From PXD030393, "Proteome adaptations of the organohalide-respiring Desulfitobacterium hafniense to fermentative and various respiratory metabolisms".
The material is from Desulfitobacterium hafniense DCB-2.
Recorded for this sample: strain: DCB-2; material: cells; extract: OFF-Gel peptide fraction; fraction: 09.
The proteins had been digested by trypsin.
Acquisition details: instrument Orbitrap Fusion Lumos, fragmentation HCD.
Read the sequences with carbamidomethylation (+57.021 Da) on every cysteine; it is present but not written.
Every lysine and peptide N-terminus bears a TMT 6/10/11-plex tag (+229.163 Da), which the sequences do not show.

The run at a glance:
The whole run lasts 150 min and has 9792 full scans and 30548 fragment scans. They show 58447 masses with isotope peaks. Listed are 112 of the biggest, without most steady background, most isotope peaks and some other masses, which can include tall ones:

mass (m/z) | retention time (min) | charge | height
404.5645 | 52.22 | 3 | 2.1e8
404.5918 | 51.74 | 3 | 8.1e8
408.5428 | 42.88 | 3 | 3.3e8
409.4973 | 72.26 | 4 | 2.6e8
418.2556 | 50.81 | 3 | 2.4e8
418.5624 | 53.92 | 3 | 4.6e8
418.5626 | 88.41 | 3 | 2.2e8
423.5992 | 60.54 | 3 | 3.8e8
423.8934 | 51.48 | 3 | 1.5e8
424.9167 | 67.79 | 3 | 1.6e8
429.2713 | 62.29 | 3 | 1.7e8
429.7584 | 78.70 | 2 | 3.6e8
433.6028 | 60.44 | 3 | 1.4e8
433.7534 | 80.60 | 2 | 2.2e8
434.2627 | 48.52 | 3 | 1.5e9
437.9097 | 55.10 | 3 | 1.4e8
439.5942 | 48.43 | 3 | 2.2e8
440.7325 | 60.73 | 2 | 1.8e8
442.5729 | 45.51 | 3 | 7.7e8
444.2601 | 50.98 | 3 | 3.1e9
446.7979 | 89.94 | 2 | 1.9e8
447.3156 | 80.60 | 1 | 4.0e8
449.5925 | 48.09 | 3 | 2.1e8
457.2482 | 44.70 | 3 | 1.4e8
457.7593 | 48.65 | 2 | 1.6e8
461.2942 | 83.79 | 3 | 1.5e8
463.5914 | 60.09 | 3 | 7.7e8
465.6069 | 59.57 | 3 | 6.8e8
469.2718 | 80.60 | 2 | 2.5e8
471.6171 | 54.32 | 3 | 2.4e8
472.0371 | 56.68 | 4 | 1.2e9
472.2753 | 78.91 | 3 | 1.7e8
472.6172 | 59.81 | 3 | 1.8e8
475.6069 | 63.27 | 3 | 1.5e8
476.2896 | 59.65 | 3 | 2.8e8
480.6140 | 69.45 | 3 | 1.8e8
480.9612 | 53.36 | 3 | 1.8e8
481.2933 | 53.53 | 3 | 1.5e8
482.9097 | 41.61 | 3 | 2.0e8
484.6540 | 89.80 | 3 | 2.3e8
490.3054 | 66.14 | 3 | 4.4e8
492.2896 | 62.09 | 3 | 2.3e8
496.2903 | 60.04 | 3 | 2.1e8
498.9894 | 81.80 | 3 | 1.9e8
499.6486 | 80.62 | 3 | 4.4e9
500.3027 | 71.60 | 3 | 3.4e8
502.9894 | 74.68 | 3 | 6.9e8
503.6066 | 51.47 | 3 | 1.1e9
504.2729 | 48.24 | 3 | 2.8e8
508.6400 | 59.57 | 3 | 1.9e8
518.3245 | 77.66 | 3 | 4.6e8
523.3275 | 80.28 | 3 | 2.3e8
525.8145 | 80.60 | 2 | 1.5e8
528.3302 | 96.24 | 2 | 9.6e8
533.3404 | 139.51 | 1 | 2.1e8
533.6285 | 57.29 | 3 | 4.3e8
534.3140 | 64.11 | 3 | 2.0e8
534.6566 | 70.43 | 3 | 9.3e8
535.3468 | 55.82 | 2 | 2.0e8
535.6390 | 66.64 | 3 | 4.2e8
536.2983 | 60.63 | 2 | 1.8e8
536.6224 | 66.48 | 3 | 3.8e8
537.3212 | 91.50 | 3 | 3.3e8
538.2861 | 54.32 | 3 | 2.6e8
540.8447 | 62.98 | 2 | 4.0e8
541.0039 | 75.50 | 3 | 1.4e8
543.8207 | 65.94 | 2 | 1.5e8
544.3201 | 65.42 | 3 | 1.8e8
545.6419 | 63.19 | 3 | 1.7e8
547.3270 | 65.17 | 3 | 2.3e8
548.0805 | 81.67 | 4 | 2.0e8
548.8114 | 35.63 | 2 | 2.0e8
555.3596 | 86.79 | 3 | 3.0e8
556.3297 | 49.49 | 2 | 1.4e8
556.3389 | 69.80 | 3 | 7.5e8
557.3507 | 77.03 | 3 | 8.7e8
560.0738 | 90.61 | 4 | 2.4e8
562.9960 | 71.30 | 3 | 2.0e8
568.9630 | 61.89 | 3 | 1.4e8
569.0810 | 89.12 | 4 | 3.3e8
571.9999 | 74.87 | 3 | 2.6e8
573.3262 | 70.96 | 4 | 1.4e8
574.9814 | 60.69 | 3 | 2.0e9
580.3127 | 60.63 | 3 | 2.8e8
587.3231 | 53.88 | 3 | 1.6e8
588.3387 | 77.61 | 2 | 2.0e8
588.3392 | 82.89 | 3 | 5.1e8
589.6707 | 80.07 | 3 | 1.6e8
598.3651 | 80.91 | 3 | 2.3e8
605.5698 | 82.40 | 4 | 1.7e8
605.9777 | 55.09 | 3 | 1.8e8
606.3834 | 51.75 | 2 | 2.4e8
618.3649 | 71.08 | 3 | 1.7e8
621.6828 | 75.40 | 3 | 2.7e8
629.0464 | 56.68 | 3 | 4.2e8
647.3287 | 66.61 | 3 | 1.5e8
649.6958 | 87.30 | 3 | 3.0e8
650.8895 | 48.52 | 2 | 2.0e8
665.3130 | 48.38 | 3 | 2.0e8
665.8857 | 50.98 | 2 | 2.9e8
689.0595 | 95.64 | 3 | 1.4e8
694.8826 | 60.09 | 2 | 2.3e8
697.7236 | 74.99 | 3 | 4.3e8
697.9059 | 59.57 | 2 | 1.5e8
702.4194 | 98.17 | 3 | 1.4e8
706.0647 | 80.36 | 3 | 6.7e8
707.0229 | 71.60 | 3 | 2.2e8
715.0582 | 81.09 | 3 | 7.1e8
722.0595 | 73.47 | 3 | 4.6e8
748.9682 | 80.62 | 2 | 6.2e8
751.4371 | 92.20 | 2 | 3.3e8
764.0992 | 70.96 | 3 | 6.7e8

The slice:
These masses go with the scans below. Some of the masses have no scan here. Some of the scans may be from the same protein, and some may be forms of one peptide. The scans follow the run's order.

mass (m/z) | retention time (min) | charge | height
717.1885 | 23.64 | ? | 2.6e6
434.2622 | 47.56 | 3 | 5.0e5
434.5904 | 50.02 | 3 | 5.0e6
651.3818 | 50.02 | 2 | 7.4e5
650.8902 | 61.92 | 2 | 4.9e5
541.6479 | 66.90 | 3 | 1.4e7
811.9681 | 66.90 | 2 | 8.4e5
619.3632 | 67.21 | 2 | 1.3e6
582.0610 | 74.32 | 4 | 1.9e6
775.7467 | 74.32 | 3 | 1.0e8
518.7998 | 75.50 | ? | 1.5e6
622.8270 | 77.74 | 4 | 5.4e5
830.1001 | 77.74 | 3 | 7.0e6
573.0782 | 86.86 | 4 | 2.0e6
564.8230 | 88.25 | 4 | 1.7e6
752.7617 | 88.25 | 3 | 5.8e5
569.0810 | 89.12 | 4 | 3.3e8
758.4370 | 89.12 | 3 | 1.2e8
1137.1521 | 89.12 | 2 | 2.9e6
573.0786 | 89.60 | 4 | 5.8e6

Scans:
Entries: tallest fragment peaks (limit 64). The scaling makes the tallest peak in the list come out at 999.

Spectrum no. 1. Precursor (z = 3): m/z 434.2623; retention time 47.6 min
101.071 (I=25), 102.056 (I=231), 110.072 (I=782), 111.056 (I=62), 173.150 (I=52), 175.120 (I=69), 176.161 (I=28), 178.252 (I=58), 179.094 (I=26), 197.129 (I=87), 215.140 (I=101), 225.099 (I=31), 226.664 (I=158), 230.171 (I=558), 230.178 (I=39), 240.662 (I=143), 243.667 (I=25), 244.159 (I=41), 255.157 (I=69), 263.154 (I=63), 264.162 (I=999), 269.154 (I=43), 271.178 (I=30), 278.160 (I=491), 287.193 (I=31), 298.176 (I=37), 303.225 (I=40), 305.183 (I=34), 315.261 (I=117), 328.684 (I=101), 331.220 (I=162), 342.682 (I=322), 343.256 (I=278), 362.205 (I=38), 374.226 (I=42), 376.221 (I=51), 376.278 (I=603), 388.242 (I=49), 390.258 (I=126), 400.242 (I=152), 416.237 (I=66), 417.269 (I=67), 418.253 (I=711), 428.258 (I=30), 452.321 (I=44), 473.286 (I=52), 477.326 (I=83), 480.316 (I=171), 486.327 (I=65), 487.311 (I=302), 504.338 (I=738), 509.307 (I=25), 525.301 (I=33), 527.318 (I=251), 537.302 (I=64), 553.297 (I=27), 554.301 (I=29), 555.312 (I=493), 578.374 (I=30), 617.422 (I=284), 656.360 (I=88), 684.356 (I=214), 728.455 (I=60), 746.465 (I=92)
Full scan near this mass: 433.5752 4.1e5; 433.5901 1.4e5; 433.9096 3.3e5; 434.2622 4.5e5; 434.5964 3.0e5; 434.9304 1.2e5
What each peak is: 376.278: y1; 504.338: y2; 617.422: y3; 746.465: y4; 331.220: b1; 418.253: b2; 555.312: b3; 278.160: b3²⁺; 684.356: b4; 342.682: b4²⁺; 486.327: y2-H2O; 487.311: y2-NH3; 244.159: y2-NH3²⁺; 728.455: y4-H2O; 400.242: b2-H2O; 537.302: b3-H2O; 269.154: b3-H2O²⁺; 303.225: a1; 390.258: a2; 527.318: a3; 656.360: a4; 428.258: precursor-H2O³⁺; 225.099: int(SH); 101.071: Q immonium; 102.056: E immonium; 110.072: H immonium; 230.171: cleaved tag
Call: TSHEIQK
Match probability: 99%
Alternative assignments: none in contention

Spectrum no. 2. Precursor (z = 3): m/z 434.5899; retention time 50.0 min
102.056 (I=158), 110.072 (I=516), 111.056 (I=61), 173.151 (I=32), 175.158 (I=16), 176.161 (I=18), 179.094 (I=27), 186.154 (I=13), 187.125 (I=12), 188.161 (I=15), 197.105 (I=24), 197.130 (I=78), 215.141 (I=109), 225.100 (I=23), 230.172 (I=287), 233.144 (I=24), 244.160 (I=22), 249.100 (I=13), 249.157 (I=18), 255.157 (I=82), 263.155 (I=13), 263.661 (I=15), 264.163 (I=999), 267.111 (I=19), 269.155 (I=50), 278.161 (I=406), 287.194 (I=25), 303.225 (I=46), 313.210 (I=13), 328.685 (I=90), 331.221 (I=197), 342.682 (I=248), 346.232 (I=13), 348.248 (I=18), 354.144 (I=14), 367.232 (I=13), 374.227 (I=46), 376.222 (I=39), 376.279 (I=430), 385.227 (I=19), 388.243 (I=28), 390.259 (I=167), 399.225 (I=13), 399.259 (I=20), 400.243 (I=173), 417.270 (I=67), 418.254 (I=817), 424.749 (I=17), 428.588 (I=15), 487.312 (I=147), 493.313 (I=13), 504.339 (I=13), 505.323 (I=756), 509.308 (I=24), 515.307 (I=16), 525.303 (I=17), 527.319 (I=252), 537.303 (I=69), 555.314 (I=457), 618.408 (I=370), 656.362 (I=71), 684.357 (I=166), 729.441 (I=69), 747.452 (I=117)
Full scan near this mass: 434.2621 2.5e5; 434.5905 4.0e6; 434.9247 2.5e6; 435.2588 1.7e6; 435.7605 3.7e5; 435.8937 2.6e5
Against scan 1, the neutral mass is about 0.98 Da heavier. The peaks in common include that scan's b1, b2, b3, b3²⁺, b4, b4²⁺ and y1. Shifted by that mass: scan 1's y2 to 505.323, y3 to 618.408, y4 to 747.452.
What each peak is: 376.279: y1; 505.323: y2; 618.408: y3; 747.452: y4; 374.227: y4²⁺; 331.221: b1; 418.254: b2; 555.314: b3; 278.161: b3²⁺; 684.357: b4; 342.682: b4²⁺; 399.225: b5²⁺; 487.312: y2-H2O; 729.441: y4-H2O; 400.243: b2-H2O; 537.303: b3-H2O; 269.155: b3-H2O²⁺; 303.225: a1; 390.259: a2; 527.319: a3; 656.362: a4; 428.588: precursor-H2O³⁺; 197.105: int(SH-CO); 225.100: int(SH); 249.100: int(HE-H2O); 267.111: int(HE); 354.144: int(SHE); 102.056: E immonium; 110.072: H immonium; 230.172: cleaved tag
Call: TSHEIQ[+0.9840]K
Match probability: 99%
Alternative assignments: none in contention

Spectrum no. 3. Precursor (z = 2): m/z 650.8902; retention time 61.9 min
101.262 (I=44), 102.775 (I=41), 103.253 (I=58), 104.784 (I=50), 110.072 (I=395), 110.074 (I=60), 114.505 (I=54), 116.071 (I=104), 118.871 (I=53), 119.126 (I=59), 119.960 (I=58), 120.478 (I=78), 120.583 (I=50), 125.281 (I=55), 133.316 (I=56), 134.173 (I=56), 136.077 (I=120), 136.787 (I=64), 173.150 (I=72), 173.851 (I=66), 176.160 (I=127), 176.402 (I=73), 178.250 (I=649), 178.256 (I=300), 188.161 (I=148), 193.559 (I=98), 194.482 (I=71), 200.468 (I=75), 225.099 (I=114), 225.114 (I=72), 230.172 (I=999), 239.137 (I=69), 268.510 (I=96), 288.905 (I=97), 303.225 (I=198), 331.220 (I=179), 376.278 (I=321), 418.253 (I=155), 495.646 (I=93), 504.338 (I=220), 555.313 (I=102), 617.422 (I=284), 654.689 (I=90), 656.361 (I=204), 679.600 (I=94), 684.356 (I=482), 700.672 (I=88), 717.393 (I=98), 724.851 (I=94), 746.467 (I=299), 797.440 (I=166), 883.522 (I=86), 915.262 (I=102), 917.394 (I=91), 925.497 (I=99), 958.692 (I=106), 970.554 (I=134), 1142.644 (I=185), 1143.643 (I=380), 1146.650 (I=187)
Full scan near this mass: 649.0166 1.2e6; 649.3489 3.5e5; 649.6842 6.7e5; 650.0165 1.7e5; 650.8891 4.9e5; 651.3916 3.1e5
Same neutral mass as scan 1, in a different charge state, but 14 min later. Recurring here: that scan's b1, b2, b3, b4, y1, y2, y3 and y4.
What each peak is: 376.278: y1; 504.338: y2; 617.422: y3; 746.467: y4; 883.522: y5; 970.554: y6; 331.220: b1; 418.253: b2; 555.313: b3; 684.356: b4; 797.440: b5; 925.497: b6; 303.225: a1; 656.361: a4; 110.072: H immonium; 230.172: cleaved tag
Call: TSHEIQK
Match probability: 99%
Alternative assignments: none in contention

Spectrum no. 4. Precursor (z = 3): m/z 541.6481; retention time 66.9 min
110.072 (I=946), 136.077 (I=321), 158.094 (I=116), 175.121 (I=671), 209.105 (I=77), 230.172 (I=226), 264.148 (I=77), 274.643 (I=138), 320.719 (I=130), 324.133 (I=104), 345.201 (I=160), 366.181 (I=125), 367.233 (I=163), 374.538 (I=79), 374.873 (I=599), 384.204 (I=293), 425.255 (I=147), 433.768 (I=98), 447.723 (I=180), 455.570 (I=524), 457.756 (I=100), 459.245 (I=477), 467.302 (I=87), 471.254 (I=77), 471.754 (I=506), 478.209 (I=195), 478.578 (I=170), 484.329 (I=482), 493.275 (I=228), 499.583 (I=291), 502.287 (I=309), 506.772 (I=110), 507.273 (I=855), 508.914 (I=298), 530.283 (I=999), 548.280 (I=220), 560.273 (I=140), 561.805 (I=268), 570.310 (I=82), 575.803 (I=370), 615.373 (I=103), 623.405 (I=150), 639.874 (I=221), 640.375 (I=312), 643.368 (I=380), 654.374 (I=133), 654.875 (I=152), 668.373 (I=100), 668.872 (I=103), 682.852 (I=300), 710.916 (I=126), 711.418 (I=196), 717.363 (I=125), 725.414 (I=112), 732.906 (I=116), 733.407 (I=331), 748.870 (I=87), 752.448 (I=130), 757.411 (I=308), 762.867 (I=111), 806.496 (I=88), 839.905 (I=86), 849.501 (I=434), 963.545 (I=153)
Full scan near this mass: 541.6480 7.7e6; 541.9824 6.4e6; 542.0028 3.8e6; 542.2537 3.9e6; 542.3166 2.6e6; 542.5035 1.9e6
What each peak is: 175.121: y1; 484.329: y4; 320.719: y5²⁺; 433.768: y7²⁺; 639.874: y11²⁺; 345.201: b1; 459.245: b2; 530.283: b3; 643.368: b4; 757.411: b5; 570.310: b8²⁺; 668.373: b10²⁺; 158.094: y1-NH3; 467.302: y4-NH3; 623.405: y5-NH3; 752.448: y6-NH3; 849.501: y7-NH3; 425.255: y7-NH3²⁺; 963.545: y8-NH3; 502.287: a3; 615.373: a4; 230.172: cleaved tag; 640.375: y11²⁺ 13C; 668.872: b10²⁺ 13C
Call: DNALNPERPVLR
Match probability: 99%
Alternative assignments: none in contention

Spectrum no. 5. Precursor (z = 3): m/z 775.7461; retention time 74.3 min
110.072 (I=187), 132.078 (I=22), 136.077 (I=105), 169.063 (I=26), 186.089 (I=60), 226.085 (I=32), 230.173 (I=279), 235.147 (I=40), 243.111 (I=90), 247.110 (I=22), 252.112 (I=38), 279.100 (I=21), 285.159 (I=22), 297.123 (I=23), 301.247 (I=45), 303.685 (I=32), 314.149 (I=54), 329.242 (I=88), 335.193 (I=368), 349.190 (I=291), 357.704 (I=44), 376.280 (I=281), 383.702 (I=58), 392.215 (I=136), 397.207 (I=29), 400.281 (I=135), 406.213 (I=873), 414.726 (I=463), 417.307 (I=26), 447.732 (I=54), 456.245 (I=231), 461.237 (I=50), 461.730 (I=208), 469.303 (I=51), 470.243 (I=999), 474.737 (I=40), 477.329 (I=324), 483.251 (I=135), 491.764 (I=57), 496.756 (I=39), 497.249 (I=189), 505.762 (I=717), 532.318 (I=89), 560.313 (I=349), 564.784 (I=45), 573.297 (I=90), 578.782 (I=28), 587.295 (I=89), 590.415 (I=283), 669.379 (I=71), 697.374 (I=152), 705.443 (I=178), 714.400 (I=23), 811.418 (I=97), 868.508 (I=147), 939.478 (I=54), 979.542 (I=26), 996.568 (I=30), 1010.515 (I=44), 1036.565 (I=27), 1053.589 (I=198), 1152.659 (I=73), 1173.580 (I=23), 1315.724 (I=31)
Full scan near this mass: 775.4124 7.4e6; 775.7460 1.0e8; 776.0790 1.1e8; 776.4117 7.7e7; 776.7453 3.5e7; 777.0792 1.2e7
What each peak is: 376.280: y1; 477.329: y2; 590.415: y3; 705.443: y4; 868.508: y5; 996.568: y6; 1053.589: y7; 1152.659: y8; 1315.724: y9; 329.242: b1; 400.281: b2; 560.313: b3; 697.374: b4; 349.190: b4²⁺; 811.418: b5; 406.213: b5²⁺; 939.478: b6; 470.243: b6²⁺; 1010.515: b7; 505.762: b7²⁺; 1173.580: b8; 587.295: b8²⁺; 979.542: y6-NH3; 1036.565: y7-NH3; 397.207: b5-H2O²⁺; 461.237: b6-H2O²⁺; 461.730: b6-NH3²⁺; 496.756: b7-H2O²⁺; 497.249: b7-NH3²⁺; 578.782: b8-NH3²⁺; 301.247: a1; 532.318: a3; 669.379: a4; 186.089: int(GQ); 243.111: int(NQ); 252.112: int(HN); 279.100: int(YD); 285.159: int(VGQ); 314.149: int(NQA); 110.072: H immonium; 136.077: Y immonium; 230.173: cleaved tag
Call: VACHNQAYVGQYDLTK
Match probability: 99%
Alternative assignments: none in contention

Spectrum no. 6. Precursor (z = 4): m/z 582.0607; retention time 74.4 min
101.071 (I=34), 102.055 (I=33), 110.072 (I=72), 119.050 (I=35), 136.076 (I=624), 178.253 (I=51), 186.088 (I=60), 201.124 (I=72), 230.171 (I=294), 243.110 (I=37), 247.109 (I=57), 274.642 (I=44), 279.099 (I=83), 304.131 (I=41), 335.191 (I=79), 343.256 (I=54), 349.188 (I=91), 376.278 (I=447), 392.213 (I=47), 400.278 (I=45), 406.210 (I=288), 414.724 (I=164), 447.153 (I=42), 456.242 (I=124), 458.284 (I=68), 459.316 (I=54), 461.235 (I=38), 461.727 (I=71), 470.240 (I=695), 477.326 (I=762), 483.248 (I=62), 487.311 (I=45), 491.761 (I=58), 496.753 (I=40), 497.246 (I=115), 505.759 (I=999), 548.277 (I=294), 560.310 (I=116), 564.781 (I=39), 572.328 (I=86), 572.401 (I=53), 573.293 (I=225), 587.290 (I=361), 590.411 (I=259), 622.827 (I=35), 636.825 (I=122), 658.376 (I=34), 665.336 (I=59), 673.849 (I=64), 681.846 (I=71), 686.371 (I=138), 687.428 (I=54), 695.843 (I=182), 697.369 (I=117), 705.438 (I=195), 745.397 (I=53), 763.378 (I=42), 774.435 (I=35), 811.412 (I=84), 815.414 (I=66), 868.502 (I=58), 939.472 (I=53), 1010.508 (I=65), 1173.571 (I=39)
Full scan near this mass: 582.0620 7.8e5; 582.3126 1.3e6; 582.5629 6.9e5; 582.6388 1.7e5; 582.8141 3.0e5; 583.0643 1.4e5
Same neutral mass as scan 5, in a different charge state and at about the same time. The peaks in common include that scan's b7²⁺, b8, b8²⁺, y1, y2, y3, y4 and y5.
What each peak is: 376.278: y1; 477.326: y2; 590.411: y3; 705.438: y4; 868.502: y5; 400.278: b2; 560.310: b3; 697.369: b4; 349.188: b4²⁺; 811.412: b5; 406.210: b5²⁺; 939.472: b6; 470.240: b6²⁺; 1010.508: b7; 505.759: b7²⁺; 1173.571: b8; 587.290: b8²⁺; 636.825: b9²⁺; 665.336: b10²⁺; 459.316: y2-H2O; 572.401: y3-H2O; 687.428: y4-H2O; 461.235: b6-H2O²⁺; 461.727: b6-NH3²⁺; 496.753: b7-H2O²⁺; 497.246: b7-NH3²⁺; 186.088: int(GQ); 243.110: int(NQ); 279.099: int(YD); 101.071: Q immonium; 110.072: H immonium; 136.076: Y immonium; 230.171: cleaved tag
Call: VACHNQAYVGQYDLTK
Match probability: 99%
Alternative assignments: none in contention

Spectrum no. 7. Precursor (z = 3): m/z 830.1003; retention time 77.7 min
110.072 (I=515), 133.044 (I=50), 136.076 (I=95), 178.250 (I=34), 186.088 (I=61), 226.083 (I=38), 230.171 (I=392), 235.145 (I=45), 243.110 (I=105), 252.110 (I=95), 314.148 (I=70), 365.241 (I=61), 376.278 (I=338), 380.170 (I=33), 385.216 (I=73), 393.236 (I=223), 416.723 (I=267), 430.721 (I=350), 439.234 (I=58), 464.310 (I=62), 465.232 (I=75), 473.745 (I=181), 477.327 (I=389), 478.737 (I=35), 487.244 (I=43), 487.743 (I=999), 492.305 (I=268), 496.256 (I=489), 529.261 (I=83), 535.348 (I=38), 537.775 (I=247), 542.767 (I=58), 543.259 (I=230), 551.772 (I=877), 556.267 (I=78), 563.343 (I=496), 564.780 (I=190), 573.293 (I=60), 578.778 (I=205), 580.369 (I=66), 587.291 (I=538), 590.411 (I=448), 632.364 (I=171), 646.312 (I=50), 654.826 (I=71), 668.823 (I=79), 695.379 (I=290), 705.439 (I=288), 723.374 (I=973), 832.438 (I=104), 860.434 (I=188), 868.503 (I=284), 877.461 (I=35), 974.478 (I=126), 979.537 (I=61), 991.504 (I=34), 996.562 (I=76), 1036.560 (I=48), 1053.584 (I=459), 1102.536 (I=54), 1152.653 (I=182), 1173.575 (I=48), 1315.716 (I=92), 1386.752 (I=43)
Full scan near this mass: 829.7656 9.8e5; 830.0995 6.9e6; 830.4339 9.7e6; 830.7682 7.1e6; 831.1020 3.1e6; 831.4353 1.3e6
Compared with scan 5, the neutral mass is about 163.06 Da heavier. The peaks in common include scan 5's y2, y3, y4, y5, y6, y7, y8 and y9. Moved by the same mass, divided by the ion's charge: that scan's b1 to 492.305 (b2 here), b2 to 563.343 (b3 here), b3 to 723.374 (b4 here), b4 to 860.434 (b5 here), b4²⁺ to 430.721 (b5²⁺ here).
What each peak is: 376.278: y1; 477.327: y2; 590.411: y3; 705.439: y4; 868.503: y5; 996.562: y6; 1053.584: y7; 1152.653: y8; 1315.716: y9; 1386.752: y10; 393.236: b1; 492.305: b2; 563.343: b3; 723.374: b4; 860.434: b5; 430.721: b5²⁺; 974.478: b6; 487.743: b6²⁺; 1102.536: b7; 551.772: b7²⁺; 1173.575: b8; 587.291: b8²⁺; 668.823: b9²⁺; 979.537: y6-NH3; 1036.560: y7-NH3; 478.737: b6-H2O²⁺; 542.767: b7-H2O²⁺; 543.259: b7-NH3²⁺; 578.778: b8-NH3²⁺; 365.241: a1; 464.310: a2; 535.348: a3; 695.379: a4; 832.438: a5; 186.088: int(GQ); 243.110: int(NQ); 252.110: int(HN); 314.148: int(NQA); 380.170: int(HNQ); 110.072: H immonium; 133.044: C(cam) immonium; 136.076: Y immonium; 230.171: cleaved tag
Call: YVACHNQAYVGQYDLTK
Match probability: 99%
Alternative assignments: none in contention

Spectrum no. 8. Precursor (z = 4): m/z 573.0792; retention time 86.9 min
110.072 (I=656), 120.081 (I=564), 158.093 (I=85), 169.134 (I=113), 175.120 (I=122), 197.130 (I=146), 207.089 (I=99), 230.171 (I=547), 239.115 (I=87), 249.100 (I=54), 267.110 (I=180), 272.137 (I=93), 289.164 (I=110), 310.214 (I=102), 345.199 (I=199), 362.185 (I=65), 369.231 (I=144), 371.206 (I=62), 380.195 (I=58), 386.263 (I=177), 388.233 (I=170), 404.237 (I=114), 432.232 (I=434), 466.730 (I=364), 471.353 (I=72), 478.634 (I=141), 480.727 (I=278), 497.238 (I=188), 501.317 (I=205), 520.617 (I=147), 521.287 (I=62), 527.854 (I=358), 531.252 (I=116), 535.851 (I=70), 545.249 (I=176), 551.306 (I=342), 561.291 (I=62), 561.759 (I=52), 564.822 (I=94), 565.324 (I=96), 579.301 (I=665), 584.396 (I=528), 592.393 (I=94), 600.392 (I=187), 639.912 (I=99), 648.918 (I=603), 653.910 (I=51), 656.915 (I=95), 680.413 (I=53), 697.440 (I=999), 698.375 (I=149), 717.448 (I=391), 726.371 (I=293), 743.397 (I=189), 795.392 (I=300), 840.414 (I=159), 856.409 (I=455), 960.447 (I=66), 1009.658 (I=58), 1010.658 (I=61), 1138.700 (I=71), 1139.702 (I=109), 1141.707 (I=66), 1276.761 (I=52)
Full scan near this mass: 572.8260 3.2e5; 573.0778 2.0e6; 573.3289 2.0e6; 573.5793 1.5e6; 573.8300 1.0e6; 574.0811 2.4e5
What each peak is: -
Call: no reliable match

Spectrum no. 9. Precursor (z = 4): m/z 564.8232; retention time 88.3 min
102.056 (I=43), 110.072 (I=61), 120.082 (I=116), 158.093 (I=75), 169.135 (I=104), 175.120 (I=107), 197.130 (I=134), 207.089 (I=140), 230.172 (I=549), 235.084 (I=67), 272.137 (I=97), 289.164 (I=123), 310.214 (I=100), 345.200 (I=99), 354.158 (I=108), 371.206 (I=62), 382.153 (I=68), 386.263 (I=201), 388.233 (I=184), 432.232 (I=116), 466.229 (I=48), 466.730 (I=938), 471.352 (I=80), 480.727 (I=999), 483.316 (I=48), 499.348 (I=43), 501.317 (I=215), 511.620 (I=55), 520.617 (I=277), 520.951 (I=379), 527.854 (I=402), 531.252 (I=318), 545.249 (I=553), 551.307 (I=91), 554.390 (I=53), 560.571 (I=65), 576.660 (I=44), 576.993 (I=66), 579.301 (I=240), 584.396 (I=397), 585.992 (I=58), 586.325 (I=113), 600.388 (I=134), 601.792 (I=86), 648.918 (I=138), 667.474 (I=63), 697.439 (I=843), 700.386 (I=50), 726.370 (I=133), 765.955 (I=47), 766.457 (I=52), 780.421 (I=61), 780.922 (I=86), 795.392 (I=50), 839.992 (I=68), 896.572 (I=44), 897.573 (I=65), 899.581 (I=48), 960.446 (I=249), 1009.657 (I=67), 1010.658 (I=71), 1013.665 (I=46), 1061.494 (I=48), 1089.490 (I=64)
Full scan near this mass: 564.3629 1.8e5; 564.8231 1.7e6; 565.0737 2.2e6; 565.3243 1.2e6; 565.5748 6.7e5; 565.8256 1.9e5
What each peak is: 175.120: y1; 289.164: y3; 388.233: y4; 501.317: y5; 600.388: y6; 697.439: y7; 527.854: y8²⁺; 584.396: y9²⁺; 648.918: y10²⁺; 765.955: y12²⁺; 345.200: b1; 432.232: b2; 579.301: b3; 726.370: b4; 960.446: b6; 480.727: b6²⁺; 1089.490: b7; 545.249: b7²⁺; 601.792: b8²⁺; 780.421: b9²⁺; 520.617: b9³⁺; 585.992: b11³⁺; 158.093: y1-NH3; 272.137: y3-NH3; 371.206: y4-NH3; 551.307: a3; 1061.494: a7; 560.571: precursor-NH3⁴⁺; 169.135: int(PV-CO); 197.130: int(PV); 207.089: int(N[-17.0265]H-CO); 235.084: int(N[-17.0265]H); 310.214: int(PVI); 382.153: int(FN[-17.0265]H); 471.352: int(IK); 554.390: int(KPV); 667.474: int(IKPV); 102.056: E immonium; 110.072: H immonium; 120.082: F immonium; 230.172: cleaved tag; 520.951: b9³⁺ 13C; 586.325: b11³⁺ 13C; 766.457: y12²⁺ 13C; 780.922: b9²⁺ 13C
Call: DSFFN[-17.0265]HEIKPVIVGGR
Match probability: 75%
Alternative assignments: none in contention

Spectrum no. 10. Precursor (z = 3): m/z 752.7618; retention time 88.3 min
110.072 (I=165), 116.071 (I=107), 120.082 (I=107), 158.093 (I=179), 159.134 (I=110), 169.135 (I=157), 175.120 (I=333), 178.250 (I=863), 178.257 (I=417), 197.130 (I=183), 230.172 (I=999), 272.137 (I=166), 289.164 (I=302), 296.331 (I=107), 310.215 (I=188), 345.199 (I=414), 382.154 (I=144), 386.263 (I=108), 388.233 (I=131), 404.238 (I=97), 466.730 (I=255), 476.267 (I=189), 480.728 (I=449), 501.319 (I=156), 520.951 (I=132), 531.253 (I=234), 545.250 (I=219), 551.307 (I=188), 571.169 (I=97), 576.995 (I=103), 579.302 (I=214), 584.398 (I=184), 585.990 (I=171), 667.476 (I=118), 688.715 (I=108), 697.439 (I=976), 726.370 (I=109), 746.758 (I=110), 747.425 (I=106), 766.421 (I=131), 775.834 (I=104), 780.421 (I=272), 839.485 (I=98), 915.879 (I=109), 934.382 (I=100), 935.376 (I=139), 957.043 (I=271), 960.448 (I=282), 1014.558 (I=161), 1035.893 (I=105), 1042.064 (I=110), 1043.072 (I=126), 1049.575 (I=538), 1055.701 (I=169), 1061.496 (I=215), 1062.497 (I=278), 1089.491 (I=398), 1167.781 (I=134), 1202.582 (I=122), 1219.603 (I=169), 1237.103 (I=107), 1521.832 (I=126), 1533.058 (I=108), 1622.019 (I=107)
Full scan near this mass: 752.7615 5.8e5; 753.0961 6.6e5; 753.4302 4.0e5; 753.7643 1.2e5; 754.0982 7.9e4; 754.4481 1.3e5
What each peak is: 175.120: y1; 289.164: y3; 388.233: y4; 501.319: y5; 697.439: y7; 1167.781: y9; 584.398: y9²⁺; 839.485: y13²⁺; 345.199: b1; 579.302: b3; 726.370: b4; 960.448: b6; 480.728: b6²⁺; 1089.491: b7; 545.250: b7²⁺; 1202.582: b8; 780.421: b9²⁺; 158.093: y1-NH3; 272.137: y3-NH3; 404.238: a2; 551.307: a3; 1061.496: a7; 746.758: precursor-H2O³⁺; 169.135: int(PV-CO); 197.130: int(PV); 310.215: int(PVI); 382.154: int(FN[-17.0265]H); 667.476: int(IKPV); 110.072: H immonium; 120.082: F immonium; 230.172: cleaved tag; 1062.497: a7 13C
Call: DSFFN[-17.0265]HEIKPVIVGGR
Match probability: 75%
Alternative assignments: none in contention

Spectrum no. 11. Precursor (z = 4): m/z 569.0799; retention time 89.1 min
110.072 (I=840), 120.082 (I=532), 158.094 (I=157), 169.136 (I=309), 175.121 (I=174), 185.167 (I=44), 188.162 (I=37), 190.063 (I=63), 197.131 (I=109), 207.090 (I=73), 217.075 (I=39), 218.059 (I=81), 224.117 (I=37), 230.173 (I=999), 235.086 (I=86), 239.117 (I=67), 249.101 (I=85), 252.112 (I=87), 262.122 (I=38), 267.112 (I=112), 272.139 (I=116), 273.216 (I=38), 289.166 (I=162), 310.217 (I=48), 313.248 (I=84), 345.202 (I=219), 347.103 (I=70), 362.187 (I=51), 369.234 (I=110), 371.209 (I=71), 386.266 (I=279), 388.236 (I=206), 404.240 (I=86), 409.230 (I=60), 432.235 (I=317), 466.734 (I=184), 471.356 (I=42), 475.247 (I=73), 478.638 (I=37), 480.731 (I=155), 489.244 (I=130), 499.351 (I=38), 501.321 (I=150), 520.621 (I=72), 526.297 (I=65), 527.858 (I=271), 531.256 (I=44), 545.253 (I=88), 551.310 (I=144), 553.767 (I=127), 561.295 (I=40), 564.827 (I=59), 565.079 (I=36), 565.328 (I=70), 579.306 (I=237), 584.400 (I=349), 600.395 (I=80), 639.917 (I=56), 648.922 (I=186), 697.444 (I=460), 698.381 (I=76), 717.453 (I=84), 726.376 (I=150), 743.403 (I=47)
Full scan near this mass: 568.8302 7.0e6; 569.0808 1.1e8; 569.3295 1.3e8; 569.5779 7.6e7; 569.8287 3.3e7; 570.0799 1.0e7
What each peak is: 175.121: y1; 289.166: y3; 388.236: y4; 501.321: y5; 600.395: y6; 697.444: y7; 527.858: y8²⁺; 584.400: y9²⁺; 648.922: y10²⁺; 717.453: y11²⁺; 478.638: y11³⁺; 345.202: b1; 432.235: b2; 579.306: b3; 726.376: b4; 489.244: b6²⁺; 553.767: b7²⁺; 526.297: b9³⁺; 158.094: y1-NH3; 272.139: y3-NH3; 371.209: y4-NH3; 639.917: y10-H2O²⁺; 561.295: b3-H2O; 480.731: b6-NH3²⁺; 545.253: b7-NH3²⁺; 404.240: a2; 551.310: a3; 698.381: a4; 564.827: precursor-NH3⁴⁺; 169.136: int(PV-CO); 197.131: int(PV); 224.117: int(NH-CO); 239.117: int(HE-CO); 249.101: int(HE-H2O); 252.112: int(NH); 262.122: int(FN); 267.112: int(HE); 310.217: int(PVI); 471.356: int(IK); 110.072: H immonium; 120.082: F immonium; 230.173: cleaved tag; 565.079: precursor-NH3⁴⁺ 13C; 565.328: precursor-NH3⁴⁺ 13C2
Call: DSFFNHEIKPVIVGGR
Match probability: 99%
Alternative assignments: none in contention

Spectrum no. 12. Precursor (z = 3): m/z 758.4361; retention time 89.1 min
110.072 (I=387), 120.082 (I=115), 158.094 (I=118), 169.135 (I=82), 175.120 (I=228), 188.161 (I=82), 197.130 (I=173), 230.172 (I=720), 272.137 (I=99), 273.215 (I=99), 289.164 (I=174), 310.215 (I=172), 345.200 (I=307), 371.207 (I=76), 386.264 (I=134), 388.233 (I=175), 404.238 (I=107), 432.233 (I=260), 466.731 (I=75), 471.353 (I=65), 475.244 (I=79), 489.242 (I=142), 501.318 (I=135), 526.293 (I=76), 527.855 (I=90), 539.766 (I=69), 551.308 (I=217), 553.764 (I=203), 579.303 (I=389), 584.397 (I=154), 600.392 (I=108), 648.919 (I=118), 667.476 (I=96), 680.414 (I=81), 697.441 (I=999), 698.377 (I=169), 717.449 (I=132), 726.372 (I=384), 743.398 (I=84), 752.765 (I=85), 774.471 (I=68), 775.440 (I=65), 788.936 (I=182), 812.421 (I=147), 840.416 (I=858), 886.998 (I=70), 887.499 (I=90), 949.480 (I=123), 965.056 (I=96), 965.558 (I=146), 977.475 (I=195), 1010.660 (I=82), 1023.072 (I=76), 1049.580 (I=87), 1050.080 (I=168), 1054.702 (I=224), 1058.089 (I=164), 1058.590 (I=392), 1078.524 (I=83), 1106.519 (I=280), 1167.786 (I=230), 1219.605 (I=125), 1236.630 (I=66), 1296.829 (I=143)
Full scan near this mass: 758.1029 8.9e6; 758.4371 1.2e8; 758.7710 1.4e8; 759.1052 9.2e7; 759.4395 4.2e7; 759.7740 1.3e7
The same neutral mass as scan 11, in a different charge state and at about the same time. Shared peaks include that scan's y4, y5, y6, y7, y8²⁺, y9²⁺, y10²⁺ and y11²⁺.
What each peak is: 175.120: y1; 289.164: y3; 388.233: y4; 501.318: y5; 600.392: y6; 697.441: y7; 1054.702: y8; 527.855: y8²⁺; 1167.786: y9; 584.397: y9²⁺; 1296.829: y10; 648.919: y10²⁺; 717.449: y11²⁺; 774.471: y12²⁺; 965.056: y15²⁺; 345.200: b1; 432.233: b2; 579.303: b3; 726.372: b4; 840.416: b5; 977.475: b6; 489.242: b6²⁺; 1106.519: b7; 553.764: b7²⁺; 1219.605: b8; 788.936: b9²⁺; 886.998: b11²⁺; 158.094: y1-NH3; 272.137: y3-NH3; 371.207: y4-NH3; 680.414: y7-NH3; 404.238: a2; 551.308: a3; 698.377: a4; 812.421: a5; 949.480: a6; 1078.524: a7; 752.765: precursor-NH3³⁺; 169.135: int(PV-CO); 197.130: int(PV); 310.215: int(PVI); 471.353: int(IK); 667.476: int(IKPV); 110.072: H immonium; 120.082: F immonium; 230.172: cleaved tag; 887.499: b11²⁺ 13C; 965.558: y15²⁺ 13C
Call: DSFFNHEIKPVIVGGR
Match probability: 99%
Alternative assignments: none in contention

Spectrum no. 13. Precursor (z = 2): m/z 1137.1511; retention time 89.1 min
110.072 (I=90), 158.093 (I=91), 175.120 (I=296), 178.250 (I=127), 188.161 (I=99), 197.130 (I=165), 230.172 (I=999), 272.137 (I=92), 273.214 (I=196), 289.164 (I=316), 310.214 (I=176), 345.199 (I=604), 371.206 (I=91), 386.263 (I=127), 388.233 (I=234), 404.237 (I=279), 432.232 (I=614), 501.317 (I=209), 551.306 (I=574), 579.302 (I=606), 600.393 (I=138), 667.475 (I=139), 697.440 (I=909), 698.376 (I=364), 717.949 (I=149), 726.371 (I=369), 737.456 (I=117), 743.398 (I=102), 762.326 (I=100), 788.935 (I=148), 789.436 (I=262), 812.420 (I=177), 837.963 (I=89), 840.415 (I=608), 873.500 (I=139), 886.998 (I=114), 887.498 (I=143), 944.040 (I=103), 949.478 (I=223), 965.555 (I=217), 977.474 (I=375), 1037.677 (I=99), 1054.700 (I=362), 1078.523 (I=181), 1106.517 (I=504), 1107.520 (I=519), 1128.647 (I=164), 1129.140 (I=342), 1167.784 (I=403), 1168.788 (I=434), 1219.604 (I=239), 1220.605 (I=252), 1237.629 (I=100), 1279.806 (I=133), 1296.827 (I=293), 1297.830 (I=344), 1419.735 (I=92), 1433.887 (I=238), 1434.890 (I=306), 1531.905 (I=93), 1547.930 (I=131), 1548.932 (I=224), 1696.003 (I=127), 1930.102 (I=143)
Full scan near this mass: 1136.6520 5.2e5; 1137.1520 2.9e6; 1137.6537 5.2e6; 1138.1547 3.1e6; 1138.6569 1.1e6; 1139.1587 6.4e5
The same neutral mass as scan 12, at another charge and at about the same time. The peaks in common include that scan's y1, y3, y4, y5, y7, y8, y9 and y10.
What each peak is: 175.120: y1; 289.164: y3; 388.233: y4; 501.317: y5; 697.440: y7; 1054.700: y8; 1167.784: y9; 1296.827: y10; 1433.887: y11; 1547.930: y12; 345.199: b1; 432.232: b2; 579.302: b3; 726.371: b4; 840.415: b5; 977.474: b6; 1106.517: b7; 1219.604: b8; 788.935: b9²⁺; 886.998: b11²⁺; 158.093: y1-NH3; 272.137: y3-NH3; 371.206: y4-NH3; 1037.677: y8-NH3; 1279.806: y10-NH3; 404.237: a2; 551.306: a3; 698.376: a4; 812.420: a5; 949.478: a6; 1078.523: a7; 1128.647: precursor-NH3²⁺; 197.130: int(PV); 310.214: int(PVI); 600.393: int(EIK); 667.475: int(IKPV); 737.456: int(HEIK); 110.072: H immonium; 230.172: cleaved tag; 789.436: b9²⁺ 13C; 887.498: b11²⁺ 13C; 1107.520: b7 13C; 1129.140: precursor-NH3²⁺ 13C; 1168.788: y9 13C; 1220.605: b8 13C; 1297.830: y10 13C; 1434.890: y11 13C; 1548.932: y12 13C
Call: DSFFNHEIKPVIVGGR
Match probability: 99%
Alternative assignments: none in contention

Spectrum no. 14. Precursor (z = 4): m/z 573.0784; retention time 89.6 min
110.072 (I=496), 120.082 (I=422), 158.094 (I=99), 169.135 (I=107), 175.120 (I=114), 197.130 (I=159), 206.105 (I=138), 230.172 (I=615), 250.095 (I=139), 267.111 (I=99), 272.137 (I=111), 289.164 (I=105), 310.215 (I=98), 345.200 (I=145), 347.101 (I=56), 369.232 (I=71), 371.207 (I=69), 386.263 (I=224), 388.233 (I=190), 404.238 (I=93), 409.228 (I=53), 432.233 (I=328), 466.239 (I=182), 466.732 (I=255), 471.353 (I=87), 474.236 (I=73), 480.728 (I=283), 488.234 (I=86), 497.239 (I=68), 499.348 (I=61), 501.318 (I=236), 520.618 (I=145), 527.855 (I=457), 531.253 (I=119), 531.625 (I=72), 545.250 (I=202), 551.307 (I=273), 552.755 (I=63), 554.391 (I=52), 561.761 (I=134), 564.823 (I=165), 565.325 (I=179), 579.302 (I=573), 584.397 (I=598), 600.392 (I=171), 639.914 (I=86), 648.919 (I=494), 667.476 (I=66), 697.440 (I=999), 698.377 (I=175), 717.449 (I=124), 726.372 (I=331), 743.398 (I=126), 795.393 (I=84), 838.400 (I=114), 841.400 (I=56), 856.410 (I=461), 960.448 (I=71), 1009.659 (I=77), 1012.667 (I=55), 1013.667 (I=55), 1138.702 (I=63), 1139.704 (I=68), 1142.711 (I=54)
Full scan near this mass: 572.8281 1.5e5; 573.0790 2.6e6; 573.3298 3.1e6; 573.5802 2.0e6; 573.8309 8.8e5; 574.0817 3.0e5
What each peak is: -
Call: none found

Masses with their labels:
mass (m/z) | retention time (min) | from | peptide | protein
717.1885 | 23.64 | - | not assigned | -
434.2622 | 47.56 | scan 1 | TSHEIQK | Pyruvate:ferredoxin oxidoreductase (B8FY18)
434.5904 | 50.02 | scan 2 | TSHEIQ[+0.9840]K | Pyruvate:ferredoxin oxidoreductase (B8FY18)
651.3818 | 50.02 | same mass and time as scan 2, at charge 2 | TSHEIQ[+0.9840]K | Pyruvate:ferredoxin oxidoreductase (B8FY18)
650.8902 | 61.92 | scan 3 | TSHEIQK | Pyruvate:ferredoxin oxidoreductase (B8FY18)
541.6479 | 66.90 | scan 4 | DNALNPERPVLR | Pyruvate:ferredoxin oxidoreductase (B8FY18)
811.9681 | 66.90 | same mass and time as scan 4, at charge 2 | DNALNPERPVLR | Pyruvate:ferredoxin oxidoreductase (B8FY18)
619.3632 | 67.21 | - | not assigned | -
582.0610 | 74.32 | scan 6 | VACHNQAYVGQYDLTK | Pyruvate:ferredoxin oxidoreductase (B8FY18)
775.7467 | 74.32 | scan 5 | VACHNQAYVGQYDLTK | Pyruvate:ferredoxin oxidoreductase (B8FY18)
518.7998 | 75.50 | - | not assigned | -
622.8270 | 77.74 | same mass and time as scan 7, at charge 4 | YVACHNQAYVGQYDLTK | Pyruvate:ferredoxin oxidoreductase (B8FY18)
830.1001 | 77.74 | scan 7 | YVACHNQAYVGQYDLTK | Pyruvate:ferredoxin oxidoreductase (B8FY18)
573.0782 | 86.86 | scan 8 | not assigned | -
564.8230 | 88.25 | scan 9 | DSFFN[-17.0265]HEIKPVIVGGR (uncertain) | Pyruvate:ferredoxin oxidoreductase (B8FY18), if the peptide is right
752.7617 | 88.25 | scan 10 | DSFFN[-17.0265]HEIKPVIVGGR (uncertain) | Pyruvate:ferredoxin oxidoreductase (B8FY18), if the peptide is right
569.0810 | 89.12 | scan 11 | DSFFNHEIKPVIVGGR | Pyruvate:ferredoxin oxidoreductase (B8FY18)
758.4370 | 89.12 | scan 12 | DSFFNHEIKPVIVGGR | Pyruvate:ferredoxin oxidoreductase (B8FY18)
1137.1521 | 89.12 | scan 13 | DSFFNHEIKPVIVGGR | Pyruvate:ferredoxin oxidoreductase (B8FY18)
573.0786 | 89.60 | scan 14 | not assigned | -

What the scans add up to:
- Scans 1, 2, 3, 4, 5, 6, 7, 11, 12 and 13: 5 peptides of Pyruvate:ferredoxin oxidoreductase (Dhaf_0054, B8FY18). These scans cover residues 175-181, 204-215, 345-360 and 484-500 of its 1176 residues. Scans 9 and 10 may belong here too.